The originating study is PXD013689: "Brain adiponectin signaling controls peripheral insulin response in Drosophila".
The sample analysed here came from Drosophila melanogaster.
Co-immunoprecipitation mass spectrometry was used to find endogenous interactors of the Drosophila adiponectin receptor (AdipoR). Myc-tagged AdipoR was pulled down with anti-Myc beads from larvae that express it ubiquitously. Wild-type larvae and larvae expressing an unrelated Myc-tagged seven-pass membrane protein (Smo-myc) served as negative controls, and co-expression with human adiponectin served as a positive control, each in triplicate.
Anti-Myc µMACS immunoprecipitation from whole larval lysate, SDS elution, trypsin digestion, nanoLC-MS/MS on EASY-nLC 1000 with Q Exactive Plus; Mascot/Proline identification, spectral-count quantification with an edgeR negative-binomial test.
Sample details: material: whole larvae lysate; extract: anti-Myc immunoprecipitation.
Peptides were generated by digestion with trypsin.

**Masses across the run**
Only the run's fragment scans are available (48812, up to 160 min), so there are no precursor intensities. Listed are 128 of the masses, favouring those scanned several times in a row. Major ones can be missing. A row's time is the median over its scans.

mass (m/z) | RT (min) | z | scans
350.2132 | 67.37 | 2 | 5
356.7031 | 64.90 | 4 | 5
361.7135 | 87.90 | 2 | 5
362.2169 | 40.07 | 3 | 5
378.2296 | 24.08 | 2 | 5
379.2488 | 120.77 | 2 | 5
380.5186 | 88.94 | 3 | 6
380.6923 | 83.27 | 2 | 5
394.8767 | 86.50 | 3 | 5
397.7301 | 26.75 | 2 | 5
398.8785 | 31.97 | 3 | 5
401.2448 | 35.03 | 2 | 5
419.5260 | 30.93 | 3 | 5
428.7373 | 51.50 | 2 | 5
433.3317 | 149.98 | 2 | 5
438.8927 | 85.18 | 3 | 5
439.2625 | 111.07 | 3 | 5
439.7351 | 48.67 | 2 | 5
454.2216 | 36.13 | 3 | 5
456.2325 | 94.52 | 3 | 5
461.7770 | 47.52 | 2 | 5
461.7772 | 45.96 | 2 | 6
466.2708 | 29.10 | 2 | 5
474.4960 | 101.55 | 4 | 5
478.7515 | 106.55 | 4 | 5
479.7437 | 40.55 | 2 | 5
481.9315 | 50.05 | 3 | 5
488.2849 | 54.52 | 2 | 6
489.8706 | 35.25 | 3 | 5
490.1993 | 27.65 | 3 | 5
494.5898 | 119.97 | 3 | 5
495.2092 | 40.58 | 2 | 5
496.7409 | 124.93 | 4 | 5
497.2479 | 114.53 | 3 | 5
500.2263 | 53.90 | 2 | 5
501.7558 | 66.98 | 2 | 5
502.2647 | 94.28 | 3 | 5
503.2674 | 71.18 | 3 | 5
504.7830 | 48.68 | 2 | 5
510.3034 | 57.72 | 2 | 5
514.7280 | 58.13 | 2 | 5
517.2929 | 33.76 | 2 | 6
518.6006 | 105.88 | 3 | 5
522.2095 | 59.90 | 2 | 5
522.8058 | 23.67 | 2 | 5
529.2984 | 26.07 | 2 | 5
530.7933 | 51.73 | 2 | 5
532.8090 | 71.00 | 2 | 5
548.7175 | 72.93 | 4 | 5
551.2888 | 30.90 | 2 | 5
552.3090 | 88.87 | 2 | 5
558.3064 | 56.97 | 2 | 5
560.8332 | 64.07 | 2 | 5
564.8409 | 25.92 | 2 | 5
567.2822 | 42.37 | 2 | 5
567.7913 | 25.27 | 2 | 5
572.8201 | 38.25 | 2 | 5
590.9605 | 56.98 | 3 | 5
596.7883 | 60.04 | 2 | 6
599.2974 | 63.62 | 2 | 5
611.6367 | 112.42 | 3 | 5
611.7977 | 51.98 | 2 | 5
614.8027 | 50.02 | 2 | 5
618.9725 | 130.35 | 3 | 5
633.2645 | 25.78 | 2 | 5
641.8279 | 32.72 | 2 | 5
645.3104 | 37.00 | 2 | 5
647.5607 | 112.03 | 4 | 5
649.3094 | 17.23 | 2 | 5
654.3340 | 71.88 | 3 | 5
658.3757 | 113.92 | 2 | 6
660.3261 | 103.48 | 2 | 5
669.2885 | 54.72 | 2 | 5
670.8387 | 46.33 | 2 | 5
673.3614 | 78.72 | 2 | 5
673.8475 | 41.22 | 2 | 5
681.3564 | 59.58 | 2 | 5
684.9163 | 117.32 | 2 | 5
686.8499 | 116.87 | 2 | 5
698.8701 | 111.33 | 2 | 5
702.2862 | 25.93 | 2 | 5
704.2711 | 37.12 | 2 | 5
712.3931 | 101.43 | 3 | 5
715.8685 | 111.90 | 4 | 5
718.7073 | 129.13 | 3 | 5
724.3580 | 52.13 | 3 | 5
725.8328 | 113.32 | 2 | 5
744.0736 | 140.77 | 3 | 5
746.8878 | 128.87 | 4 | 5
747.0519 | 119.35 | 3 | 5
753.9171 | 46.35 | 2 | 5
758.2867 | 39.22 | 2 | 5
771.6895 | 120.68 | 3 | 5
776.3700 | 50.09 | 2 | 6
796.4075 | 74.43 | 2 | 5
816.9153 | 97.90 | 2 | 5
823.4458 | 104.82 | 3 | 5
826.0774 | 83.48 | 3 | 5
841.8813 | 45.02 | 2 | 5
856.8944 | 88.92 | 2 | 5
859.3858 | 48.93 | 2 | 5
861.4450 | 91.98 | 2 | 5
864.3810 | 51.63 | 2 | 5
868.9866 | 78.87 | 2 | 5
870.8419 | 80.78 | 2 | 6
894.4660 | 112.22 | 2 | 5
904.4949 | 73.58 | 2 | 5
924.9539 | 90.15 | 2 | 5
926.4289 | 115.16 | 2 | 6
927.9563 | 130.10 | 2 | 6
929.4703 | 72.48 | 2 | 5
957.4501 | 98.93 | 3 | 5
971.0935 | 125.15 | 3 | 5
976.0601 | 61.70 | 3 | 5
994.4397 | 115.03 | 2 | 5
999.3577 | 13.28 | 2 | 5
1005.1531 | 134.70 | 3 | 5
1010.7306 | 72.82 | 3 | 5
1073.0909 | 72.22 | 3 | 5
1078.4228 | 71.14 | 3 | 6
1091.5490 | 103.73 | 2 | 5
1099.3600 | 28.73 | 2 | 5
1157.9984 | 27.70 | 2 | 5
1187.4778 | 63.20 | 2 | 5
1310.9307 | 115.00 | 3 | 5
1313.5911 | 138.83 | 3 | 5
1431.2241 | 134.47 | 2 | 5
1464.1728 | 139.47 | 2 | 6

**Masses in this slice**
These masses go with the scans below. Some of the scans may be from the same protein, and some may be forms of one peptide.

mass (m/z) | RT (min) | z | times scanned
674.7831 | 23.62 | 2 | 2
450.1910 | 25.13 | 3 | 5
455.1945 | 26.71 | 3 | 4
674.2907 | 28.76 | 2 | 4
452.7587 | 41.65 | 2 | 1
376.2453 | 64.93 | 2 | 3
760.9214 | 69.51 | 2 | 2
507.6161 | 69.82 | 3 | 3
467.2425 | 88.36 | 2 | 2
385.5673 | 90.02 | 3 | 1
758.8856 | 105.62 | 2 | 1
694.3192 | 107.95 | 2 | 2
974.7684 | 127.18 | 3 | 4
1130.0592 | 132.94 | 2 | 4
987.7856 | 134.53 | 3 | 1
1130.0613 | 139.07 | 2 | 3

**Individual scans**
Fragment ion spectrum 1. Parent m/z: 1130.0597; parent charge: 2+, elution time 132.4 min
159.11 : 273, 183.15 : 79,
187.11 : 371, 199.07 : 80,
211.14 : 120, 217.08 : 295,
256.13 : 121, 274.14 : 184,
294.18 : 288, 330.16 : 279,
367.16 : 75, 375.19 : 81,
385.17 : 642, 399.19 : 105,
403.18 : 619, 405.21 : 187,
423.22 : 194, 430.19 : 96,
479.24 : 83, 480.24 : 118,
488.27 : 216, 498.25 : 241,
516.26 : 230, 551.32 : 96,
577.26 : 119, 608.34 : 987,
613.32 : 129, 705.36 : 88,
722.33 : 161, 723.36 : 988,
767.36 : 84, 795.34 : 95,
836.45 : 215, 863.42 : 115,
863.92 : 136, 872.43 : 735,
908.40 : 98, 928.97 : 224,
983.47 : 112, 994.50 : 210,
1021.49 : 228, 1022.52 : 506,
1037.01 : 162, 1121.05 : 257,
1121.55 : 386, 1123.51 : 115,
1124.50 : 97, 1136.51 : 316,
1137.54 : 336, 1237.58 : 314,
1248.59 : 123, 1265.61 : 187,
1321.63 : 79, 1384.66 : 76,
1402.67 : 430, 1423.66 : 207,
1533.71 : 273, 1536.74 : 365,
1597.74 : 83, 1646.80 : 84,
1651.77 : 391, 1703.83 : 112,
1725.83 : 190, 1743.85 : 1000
Peak identities:
294.18 y2 +FK
423.22 y3 +E
551.32 y4 +K
608.34 y5 +G
723.36 y6 +N(deam)
836.45 y7 +L
1022.52 y8 +W
1265.61 y10 +QD
1402.67 y11 +H
1533.71 y12 +M
767.36 y12²⁺
1646.80 y13 +I
1743.85 y14 +P
872.43 y14²⁺
928.97 y15²⁺ +L
1037.01 y17²⁺ +SE
187.11 b2 +SV
274.14 b3 +S
403.18 b4 +E
516.26 b5 +L
613.32 b6 +P
994.50 b9 +IMH
1237.58 b11 +QD
1423.66 b12 +W
1536.74 b13 +L
1651.77 b14 +N(deam)
983.47 b17²⁺ +GKE
405.21 y3-H2O
705.36 y6-H2O
1248.59 y10-NH3
1384.66 y11-H2O
1725.83 y14-H2O
863.42 y14-H2O²⁺
863.92 y14-NH3²⁺
256.13 b3-H2O
385.17 b4-H2O
498.25 b5-H2O
159.11 a2
375.19 a4
488.27 a5
1121.05 parent-H2O²⁺
1121.55 parent-NH3²⁺
183.15 internal-LP-CO
199.07 internal-SE-H2O
211.14 internal-LP
217.08 internal-SE
330.16 internal-SEL
430.19 internal-N(deam)GKE
479.24 internal-PIMH
722.33 internal-PIMHQD
Sequence: SVSELPIMHQDWLN(deam)GKEFK
Match probability: 99%
Not ruled out: none found

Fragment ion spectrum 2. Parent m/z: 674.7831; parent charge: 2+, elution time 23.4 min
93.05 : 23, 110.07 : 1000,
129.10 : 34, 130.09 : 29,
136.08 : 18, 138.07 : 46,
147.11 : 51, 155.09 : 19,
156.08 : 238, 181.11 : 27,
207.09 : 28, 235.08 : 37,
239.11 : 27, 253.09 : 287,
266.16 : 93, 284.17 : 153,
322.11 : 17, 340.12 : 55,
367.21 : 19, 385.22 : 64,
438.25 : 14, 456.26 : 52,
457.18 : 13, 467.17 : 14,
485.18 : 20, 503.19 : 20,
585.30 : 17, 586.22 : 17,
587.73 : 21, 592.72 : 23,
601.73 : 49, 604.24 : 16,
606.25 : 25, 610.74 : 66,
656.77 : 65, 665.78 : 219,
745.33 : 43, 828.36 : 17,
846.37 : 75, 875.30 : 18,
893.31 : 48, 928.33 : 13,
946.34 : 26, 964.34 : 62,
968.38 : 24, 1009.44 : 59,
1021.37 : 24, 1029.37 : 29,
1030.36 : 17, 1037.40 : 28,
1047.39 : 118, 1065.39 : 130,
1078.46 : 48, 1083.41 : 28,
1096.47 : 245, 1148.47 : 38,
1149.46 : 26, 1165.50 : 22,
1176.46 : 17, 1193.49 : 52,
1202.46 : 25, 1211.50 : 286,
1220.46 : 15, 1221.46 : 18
Peak identities: -
Sequence: no reliable match

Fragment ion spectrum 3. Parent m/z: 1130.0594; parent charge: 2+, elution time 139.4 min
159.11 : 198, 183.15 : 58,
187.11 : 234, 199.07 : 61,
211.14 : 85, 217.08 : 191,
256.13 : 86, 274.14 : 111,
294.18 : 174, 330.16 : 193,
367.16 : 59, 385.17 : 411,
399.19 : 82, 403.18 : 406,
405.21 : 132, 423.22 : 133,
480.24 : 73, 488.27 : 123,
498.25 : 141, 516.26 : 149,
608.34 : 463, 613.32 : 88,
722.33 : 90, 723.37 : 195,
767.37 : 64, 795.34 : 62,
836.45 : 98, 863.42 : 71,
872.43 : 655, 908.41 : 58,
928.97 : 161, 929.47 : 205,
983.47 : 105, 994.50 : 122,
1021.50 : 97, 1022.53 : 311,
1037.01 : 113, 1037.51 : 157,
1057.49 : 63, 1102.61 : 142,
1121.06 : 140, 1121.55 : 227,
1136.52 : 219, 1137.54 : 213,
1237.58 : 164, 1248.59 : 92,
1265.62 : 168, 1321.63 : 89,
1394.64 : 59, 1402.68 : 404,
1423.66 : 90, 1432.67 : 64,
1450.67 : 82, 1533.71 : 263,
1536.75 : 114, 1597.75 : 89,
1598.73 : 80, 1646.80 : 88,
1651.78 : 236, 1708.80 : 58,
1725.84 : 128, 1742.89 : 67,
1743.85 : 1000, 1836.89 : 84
Peak identities: -
Sequence: not identified
Some peaks fit a peptide that may have been co-isolated: SVSELPIMHQDWLNGKEFK [z=2] - b2 187.11, b3 274.14, y2 294.18, b4 403.18, y3 423.22, b5 516.26, y5 608.34, b6 613.32, b9 994.50, b11 1237.58, b12 1423.66, b13 1536.75

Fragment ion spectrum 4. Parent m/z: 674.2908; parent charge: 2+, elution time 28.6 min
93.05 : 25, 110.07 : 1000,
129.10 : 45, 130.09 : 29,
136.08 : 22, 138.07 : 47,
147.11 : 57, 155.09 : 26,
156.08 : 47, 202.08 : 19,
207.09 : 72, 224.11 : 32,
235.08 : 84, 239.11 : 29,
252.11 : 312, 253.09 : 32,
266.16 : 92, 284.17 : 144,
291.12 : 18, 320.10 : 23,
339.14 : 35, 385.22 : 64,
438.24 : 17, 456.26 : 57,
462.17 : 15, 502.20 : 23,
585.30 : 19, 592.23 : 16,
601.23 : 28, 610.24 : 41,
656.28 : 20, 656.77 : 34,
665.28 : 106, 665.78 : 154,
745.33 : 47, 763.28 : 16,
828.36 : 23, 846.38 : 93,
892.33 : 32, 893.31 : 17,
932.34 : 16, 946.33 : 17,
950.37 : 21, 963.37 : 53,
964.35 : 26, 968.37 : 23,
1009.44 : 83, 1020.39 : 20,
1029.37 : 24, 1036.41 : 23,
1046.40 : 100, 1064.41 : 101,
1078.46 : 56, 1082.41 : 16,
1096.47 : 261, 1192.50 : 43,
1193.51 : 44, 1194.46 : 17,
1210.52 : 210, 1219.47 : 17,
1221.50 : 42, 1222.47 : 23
Peak identities:
147.11 y1 +K
284.17 y2 +H
385.22 y3 +T
456.26 y4 +A
585.30 y5 +E
745.33 y6 +C(cam)
846.38 y7 +T
1009.44 y8 +Y
1096.47 y9 +S
1210.52 y10 +N
252.11 b2 +HN
339.14 b3 +S
502.20 b4 +Y
763.28 b6 +TC(cam)
892.33 b7 +E
963.37 b8 +A
1064.41 b9 +T
601.23 b10²⁺ +H
129.10 y1-H2O
130.09 y1-NH3
266.16 y2-H2O
438.24 y4-H2O
828.36 y7-H2O
1078.46 y9-H2O
1192.50 y10-H2O
235.08 b2-NH3
946.33 b8-NH3
1046.40 b9-H2O
592.23 b10-H2O²⁺
224.11 a2
1036.41 a9
665.28 parent-H2O²⁺
665.78 parent-NH3²⁺
202.08 internal-NS
239.11 internal-TH
462.17 internal-TC(cam)EA
110.07 imm H
136.08 imm Y
1193.51 y10-H2O iso1
Sequence: HNSYTC(cam)EATHK
Match probability: 99%
Not ruled out: none found

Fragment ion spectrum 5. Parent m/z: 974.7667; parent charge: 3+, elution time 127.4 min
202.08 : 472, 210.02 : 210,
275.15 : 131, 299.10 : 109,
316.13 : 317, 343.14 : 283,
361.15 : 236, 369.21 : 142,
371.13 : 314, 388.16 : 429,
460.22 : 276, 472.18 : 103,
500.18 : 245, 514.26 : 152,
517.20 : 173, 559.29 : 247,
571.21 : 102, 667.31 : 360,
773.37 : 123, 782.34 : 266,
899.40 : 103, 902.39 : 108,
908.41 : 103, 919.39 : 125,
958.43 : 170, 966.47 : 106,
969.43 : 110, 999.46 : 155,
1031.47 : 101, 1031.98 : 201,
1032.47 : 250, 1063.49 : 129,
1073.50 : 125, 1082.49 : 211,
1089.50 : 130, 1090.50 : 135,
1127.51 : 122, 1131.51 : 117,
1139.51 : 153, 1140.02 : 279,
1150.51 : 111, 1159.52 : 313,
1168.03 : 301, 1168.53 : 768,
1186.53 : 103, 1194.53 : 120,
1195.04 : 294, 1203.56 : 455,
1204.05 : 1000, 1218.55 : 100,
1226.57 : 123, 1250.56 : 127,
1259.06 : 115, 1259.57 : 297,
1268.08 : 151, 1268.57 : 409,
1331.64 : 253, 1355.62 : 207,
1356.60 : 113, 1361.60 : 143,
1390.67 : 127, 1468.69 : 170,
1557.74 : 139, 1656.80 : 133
Peak identities: -
Sequence: not identified

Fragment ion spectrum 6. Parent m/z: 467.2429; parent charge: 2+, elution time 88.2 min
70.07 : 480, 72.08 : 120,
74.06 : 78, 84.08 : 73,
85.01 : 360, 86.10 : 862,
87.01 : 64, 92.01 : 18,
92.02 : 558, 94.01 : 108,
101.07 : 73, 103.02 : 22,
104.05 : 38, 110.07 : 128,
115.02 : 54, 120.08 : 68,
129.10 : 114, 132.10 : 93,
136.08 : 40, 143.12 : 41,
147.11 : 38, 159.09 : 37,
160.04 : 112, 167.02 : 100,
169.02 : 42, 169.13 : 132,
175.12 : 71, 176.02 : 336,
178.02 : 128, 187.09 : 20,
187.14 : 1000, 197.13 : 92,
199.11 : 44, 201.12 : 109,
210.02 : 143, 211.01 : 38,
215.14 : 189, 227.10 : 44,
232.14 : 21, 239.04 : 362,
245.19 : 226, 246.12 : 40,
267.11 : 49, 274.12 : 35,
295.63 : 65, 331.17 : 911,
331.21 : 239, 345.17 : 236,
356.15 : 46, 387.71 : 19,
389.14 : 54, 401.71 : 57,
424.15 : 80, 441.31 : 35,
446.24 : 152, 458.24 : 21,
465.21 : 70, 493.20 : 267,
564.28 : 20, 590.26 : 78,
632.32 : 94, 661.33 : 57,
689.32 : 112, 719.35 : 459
Peak identities:
175.12 y1 +R
232.14 y2 +G
331.21 y3 +V
446.24 y4 +D
632.32 y5 +W
719.35 y6 +S
215.14 b2 +TL
197.13 b2-H2O
74.06 a1
187.14 a2
458.24 parent-H2O²⁺
389.14 internal-SWD
72.08 imm V
86.10 imm L/I
159.09 imm W
Sequence: TLSWDVGR
Match probability: 99%
Not ruled out: none found
Protein: Carmine, isoform A (cm, O76928)

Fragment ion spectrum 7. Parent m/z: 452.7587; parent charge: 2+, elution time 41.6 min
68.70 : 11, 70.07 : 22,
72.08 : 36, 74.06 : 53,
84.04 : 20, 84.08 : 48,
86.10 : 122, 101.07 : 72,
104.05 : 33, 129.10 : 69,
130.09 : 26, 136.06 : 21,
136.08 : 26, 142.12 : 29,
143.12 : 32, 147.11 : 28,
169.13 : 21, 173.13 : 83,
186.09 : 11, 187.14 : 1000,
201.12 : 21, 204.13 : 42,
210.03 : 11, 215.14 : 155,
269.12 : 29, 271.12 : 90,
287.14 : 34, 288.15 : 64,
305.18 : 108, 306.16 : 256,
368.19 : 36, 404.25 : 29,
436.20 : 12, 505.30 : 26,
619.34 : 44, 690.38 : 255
Peak identities:
147.11 y1 +K
204.13 y2 +G
305.18 y3 +T
404.25 y4 +V
505.30 y5 +T
619.34 y6 +N
690.38 y7 +A
215.14 b2 +TI
129.10 y1-H2O
130.09 y1-NH3
74.06 a1
187.14 a2
173.13 internal-TV-CO
186.09 internal-AN
201.12 internal-TV
269.12 internal-ANT-H2O
287.14 internal-ANT
72.08 imm V
84.08 imm K-NH3
86.10 imm L/I
Sequence: TIANTVTGK
Match probability: 99%
Not ruled out: none found
Protein: Carmine, isoform A (cm, O76928)

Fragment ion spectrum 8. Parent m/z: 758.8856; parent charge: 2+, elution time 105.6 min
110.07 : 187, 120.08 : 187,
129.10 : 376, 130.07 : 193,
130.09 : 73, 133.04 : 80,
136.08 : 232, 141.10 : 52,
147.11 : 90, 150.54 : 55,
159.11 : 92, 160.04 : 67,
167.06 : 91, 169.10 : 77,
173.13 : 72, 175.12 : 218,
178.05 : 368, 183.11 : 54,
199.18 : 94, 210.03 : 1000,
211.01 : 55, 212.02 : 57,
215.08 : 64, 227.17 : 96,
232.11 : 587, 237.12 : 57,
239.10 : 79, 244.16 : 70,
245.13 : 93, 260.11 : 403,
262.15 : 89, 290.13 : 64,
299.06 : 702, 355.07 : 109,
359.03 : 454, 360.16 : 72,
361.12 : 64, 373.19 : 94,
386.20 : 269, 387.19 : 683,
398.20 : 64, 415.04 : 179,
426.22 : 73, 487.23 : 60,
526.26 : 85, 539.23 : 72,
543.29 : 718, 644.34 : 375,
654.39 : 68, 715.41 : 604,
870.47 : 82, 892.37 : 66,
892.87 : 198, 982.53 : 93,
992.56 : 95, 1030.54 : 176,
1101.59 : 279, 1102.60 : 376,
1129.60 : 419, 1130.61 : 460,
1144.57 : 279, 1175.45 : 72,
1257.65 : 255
Peak identities:
147.11 y1 +K
543.29 y5
644.34 y6 +T
1030.54 y9 +C(cam)LL
1144.57 y10 +N
1257.65 y11 +L
260.11 b2 +C(cam)V
373.19 b3 +L
487.23 b4 +N
129.10 y1-H2O
130.09 y1-NH3
526.26 y5-NH3
133.04 a1
232.11 a2
Sequence: C(cam)VLNC(cam)LLTPNQGK
Match probability: 99%
Not ruled out: none found
Protein: Carmine, isoform A (cm, O76928)

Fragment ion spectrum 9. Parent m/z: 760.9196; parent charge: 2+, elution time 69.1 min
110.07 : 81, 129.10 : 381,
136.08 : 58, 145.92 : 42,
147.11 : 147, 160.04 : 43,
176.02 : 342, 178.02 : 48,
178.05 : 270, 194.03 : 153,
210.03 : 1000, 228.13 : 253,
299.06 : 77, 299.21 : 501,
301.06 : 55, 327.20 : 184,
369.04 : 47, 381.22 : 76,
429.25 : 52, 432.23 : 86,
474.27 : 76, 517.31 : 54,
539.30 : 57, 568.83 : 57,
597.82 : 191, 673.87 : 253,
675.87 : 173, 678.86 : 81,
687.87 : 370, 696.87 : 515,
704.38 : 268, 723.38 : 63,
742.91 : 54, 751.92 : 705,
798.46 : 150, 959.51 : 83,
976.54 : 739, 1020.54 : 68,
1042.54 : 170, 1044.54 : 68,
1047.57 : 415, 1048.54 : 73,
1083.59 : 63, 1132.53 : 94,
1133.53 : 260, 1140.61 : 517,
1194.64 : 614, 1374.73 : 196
Peak identities:
147.11 y1 +K
381.22 y3 +PH
539.30 y5 +TG
723.38 y7 +PS
976.54 y9 +PR
1047.57 y10 +A
1194.64 y11 +F
597.82 y11²⁺
675.87 y13²⁺ +GV
704.38 y14²⁺ +G
228.13 b3 +LGG
327.20 b4 +V
474.27 b5 +F
798.46 b8 +APR
1083.59 b11 +PST
1140.61 b12 +G
1374.73 b14 +PH
687.87 b14²⁺
129.10 y1-H2O
959.51 y9-NH3
678.86 b14-H2O²⁺
299.21 a4
751.92 parent-H2O²⁺
110.07 imm H
Sequence: LGGVFAPRPSTGPHK
Match probability: 99%
Not ruled out: none found
Protein: Small ribosomal subunit protein eS4 (RpS4, P41042)

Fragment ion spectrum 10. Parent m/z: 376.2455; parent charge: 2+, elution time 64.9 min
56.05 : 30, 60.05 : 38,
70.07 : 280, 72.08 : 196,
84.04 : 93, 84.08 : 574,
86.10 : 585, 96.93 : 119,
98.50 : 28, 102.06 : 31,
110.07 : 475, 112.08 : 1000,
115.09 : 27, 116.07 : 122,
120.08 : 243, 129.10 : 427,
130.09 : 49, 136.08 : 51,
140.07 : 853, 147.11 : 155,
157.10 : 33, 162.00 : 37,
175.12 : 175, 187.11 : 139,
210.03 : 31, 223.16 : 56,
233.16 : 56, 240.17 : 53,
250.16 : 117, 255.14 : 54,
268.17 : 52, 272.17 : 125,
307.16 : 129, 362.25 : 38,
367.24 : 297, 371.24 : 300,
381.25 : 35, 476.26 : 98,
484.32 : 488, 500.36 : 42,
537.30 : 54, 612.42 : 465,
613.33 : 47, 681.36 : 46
Peak identities:
175.12 y1 +R
272.17 y2 +P
367.24 b4
255.14 y2-NH3
268.17 internal-AVP
381.25 internal-AVPI
70.07 imm P
72.08 imm V
86.10 imm L/I
Sequence: VAVPIPR
Match probability: 15%
Not ruled out: VAPVIPR 15%
Protein: Isoform E of Nocturnin (cu, A8JQX3-3), if the peptide is right

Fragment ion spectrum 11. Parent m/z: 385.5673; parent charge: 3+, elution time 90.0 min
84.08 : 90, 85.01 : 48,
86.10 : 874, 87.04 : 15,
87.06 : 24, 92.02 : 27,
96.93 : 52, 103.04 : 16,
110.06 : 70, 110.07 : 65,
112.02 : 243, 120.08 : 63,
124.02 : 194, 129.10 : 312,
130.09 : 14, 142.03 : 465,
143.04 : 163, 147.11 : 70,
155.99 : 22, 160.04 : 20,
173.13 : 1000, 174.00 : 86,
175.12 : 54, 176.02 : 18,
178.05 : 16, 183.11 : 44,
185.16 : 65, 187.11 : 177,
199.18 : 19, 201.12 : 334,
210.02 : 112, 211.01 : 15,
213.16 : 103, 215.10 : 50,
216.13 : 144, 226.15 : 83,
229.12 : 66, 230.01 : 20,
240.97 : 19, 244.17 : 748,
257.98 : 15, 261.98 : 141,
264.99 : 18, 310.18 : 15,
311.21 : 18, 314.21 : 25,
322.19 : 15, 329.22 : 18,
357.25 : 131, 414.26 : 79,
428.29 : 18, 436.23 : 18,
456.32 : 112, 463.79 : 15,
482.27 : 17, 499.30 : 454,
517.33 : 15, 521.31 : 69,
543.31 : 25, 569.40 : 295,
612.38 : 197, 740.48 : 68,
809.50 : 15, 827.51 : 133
Peak identities:
175.12 y1 +R
499.30 y4 +PNI
612.38 y5 +L
740.48 y6 +K
827.51 y7 +S
414.26 y7²⁺
463.79 y8²⁺ +V
521.31 y9²⁺ +D
229.12 b2 +ID
543.31 b5 +VSK
482.27 y4-NH3
809.50 y7-H2O
310.18 b3-H2O
201.12 a2
311.21 internal-SKL-H2O
329.22 internal-SKL
428.29 internal-VSKL
84.08 imm K-NH3
86.10 imm L/I
87.06 imm N
Sequence: IDVSKLPNIR
Match probability: 99%
Not ruled out: none found
Protein: Carmine, isoform A (cm, O76928)

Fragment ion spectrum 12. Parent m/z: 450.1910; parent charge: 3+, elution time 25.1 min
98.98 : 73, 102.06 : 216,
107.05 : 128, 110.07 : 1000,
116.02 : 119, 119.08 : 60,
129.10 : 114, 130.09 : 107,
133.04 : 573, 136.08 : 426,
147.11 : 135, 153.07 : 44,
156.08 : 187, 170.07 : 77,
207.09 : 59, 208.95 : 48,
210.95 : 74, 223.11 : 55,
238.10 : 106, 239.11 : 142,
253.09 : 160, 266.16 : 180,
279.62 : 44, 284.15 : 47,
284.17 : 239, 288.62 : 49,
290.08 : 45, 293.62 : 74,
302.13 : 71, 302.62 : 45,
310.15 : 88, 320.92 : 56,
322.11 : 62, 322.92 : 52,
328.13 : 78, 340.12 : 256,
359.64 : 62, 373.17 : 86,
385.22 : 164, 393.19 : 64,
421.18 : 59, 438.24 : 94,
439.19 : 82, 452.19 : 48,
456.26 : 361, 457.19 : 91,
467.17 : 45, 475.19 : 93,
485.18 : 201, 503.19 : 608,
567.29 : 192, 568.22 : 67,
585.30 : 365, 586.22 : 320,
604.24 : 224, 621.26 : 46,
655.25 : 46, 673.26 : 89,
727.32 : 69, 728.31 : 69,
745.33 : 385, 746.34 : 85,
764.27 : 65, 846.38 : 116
Compared with scan 4, this peptide measures about 0.98 Da heavier. Recurring here: that scan's y1, y2, y3, y4, y5, y6 and y7. Shifted by that mass: scan 4's b2 to 253.09, b3 to 340.12, b4 to 503.19, b6 to 764.27.
Peak identities:
147.11 y1 +K
284.17 y2 +H
385.22 y3 +T
456.26 y4 +A
585.30 y5 +E
745.33 y6 +C(cam)
373.17 y6²⁺
846.38 y7 +T
253.09 b2 +HN(deam)
340.12 b3 +S
503.19 b4 +Y
604.24 b5 +T
302.62 b5²⁺
764.27 b6 +C(cam)
129.10 y1-H2O
130.09 y1-NH3
266.16 y2-H2O
438.24 y4-H2O
567.29 y5-H2O
284.15 y5-H2O²⁺
727.32 y6-H2O
728.31 y6-NH3
322.11 b3-H2O
485.18 b4-H2O
586.22 b5-H2O
293.62 b5-H2O²⁺
475.19 a4
239.11 internal-TH
290.08 internal-C(cam)E
310.15 internal-ATH
439.19 internal-EATH
102.06 imm E
110.07 imm H
133.04 imm C(cam)
136.08 imm Y
Sequence: HN(deam)SYTC(cam)EATHK
Match probability: 98%
Not ruled out: none found

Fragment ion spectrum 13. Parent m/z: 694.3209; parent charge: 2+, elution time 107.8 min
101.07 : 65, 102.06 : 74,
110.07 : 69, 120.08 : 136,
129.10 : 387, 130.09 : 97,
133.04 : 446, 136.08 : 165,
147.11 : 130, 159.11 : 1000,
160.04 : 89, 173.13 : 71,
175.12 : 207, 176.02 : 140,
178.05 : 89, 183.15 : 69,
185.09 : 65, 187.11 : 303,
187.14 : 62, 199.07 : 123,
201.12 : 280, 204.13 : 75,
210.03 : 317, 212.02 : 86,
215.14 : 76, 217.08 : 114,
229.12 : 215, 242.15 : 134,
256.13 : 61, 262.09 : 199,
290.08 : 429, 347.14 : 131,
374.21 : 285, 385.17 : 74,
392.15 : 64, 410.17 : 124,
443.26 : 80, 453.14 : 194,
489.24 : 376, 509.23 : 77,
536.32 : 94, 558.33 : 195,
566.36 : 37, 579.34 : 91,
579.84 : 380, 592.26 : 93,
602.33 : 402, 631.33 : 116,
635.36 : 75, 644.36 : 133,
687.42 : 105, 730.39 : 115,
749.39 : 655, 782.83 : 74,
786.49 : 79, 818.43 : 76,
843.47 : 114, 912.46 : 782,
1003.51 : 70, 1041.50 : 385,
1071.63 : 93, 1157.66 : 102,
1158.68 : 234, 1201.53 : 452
Peak identities:
175.12 y1 +R
374.21 y3 +AQ
489.24 y4 +D
602.33 y5 +L
749.39 y6 +F
912.46 y7 +Y
1041.50 y8 +E
1201.53 y9 +C(cam)
187.11 b2 +SV
347.14 b3 +C(cam)
592.26 y9-H2O²⁺
159.11 a2
201.12 internal-LD-CO
229.12 internal-LD
262.09 internal-C(cam)E-CO
290.08 internal-C(cam)E
453.14 internal-C(cam)EY
101.07 imm Q
102.06 imm E
120.08 imm F
133.04 imm C(cam)
136.08 imm Y
Sequence: SVC(cam)EYFLDAQR
Match probability: 99%
Not ruled out: none found
Protein: Carmine, isoform A (cm, O76928)

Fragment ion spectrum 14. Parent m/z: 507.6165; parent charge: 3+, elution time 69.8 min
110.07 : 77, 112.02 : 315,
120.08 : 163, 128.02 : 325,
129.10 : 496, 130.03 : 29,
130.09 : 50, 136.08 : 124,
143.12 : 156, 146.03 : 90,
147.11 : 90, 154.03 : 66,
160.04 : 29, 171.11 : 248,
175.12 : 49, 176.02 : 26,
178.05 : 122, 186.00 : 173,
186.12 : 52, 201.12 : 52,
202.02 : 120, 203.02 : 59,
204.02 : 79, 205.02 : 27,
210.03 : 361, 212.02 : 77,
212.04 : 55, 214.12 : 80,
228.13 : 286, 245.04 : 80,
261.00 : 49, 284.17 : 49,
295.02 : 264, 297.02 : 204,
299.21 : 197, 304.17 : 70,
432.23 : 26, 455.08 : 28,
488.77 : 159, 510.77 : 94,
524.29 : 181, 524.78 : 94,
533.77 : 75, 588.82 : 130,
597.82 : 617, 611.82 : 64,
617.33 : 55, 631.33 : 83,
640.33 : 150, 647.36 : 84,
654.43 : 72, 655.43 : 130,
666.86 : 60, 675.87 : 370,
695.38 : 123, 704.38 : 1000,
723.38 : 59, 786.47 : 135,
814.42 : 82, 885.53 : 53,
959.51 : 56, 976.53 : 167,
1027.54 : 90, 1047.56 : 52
Same neutral mass as scan 9, at another charge. The peaks in common include scan 9's b3, y1, y7, y9, y11²⁺, y13²⁺ and y14²⁺.
Peak identities:
147.11 y1 +K
284.17 y2 +H
723.38 y7
976.53 y9 +PR
488.77 y9²⁺
524.29 y10²⁺ +A
597.82 y11²⁺ +F
647.36 y12²⁺ +V
675.87 y13²⁺ +G
704.38 y14²⁺ +G
171.11 b2 +LG
228.13 b3 +G
129.10 y1-H2O
130.09 y1-NH3
959.51 y9-NH3
588.82 y11-H2O²⁺
666.86 y13-H2O²⁺
695.38 y14-H2O²⁺
143.12 a2
214.12 internal-GGV
304.17 internal-GVF
110.07 imm H
120.08 imm F
Sequence: LGGVFAPRPSTGPHK
Match probability: 99%
Not ruled out: none found
Protein: Small ribosomal subunit protein eS4 (RpS4, P41042)

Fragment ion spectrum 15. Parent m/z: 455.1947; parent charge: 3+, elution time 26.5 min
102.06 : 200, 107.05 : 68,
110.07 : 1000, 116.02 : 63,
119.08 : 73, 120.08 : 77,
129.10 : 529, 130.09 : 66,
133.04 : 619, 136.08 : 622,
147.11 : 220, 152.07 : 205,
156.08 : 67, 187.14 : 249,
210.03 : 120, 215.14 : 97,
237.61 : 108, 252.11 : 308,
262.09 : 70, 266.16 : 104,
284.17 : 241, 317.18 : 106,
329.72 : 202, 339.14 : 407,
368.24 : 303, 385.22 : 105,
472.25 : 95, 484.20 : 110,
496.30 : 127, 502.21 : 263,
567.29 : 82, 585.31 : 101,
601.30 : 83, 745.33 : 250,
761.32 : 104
Peak identities: -
Sequence: no reliable match

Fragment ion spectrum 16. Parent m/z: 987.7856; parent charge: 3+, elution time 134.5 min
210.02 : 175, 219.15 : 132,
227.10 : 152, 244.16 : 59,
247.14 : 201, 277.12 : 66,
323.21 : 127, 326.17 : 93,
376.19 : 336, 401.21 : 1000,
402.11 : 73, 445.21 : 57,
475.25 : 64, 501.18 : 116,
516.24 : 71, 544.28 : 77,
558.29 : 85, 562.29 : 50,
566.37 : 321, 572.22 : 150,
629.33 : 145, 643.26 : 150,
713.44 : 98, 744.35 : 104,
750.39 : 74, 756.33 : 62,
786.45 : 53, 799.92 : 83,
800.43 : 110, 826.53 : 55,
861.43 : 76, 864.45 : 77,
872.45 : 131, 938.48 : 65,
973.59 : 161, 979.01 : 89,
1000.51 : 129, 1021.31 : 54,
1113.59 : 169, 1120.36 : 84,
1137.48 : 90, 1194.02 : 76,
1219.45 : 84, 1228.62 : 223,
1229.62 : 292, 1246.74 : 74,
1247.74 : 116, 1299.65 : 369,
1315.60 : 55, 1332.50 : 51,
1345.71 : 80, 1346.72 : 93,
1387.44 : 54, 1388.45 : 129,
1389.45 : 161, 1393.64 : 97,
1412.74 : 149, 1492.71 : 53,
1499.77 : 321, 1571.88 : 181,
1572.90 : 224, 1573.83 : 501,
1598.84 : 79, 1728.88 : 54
Peak identities: -
Sequence: unidentified
Some peaks fit a peptide that may have been co-isolated: VFEVSLADLQKDIDPER [z=2] - b2 247.14, b3 376.19, y3 401.21, b5 562.29, y5 629.33, y6 744.35, b8 861.43, y7 872.45, y8 1000.51, y9 1113.59, y10 1228.62, y11 1299.65, b12 1345.71, y12 1412.74, y13 1499.77, y14 1598.84

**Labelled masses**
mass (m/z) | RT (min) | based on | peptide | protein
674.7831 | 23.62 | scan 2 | unknown | -
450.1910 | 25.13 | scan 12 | HN(deam)SYTC(cam)EATHK | -
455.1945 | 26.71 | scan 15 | unknown | -
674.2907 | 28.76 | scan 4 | HNSYTC(cam)EATHK | -
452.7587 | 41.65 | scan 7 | TIANTVTGK | Carmine, isoform A (O76928)
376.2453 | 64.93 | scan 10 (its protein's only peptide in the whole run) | VAVPIPR (only a guess) | Isoform E of Nocturnin (A8JQX3-3), if the peptide is right (rests on one peptide)
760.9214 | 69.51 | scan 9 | LGGVFAPRPSTGPHK | RpS4
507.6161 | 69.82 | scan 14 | LGGVFAPRPSTGPHK | RpS4
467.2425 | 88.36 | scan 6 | TLSWDVGR | Carmine, isoform A (O76928)
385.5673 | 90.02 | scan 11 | IDVSKLPNIR | Carmine, isoform A (O76928)
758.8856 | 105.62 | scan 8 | C(cam)VLNC(cam)LLTPNQGK | Carmine, isoform A (O76928)
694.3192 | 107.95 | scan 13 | SVC(cam)EYFLDAQR | Carmine, isoform A (O76928)
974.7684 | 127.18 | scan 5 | unknown | -
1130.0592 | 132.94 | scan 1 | SVSELPIMHQDWLN(deam)GKEFK | -
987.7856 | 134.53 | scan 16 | unknown | -
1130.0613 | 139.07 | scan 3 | unknown | -

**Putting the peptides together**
- Scans 6, 7, 8, 11 and 13: 5 peptides of Carmine, isoform A (cm, O76928). These scans cover residues 27-37, 140-148, 314-326 and 335-352 of its 415 residues.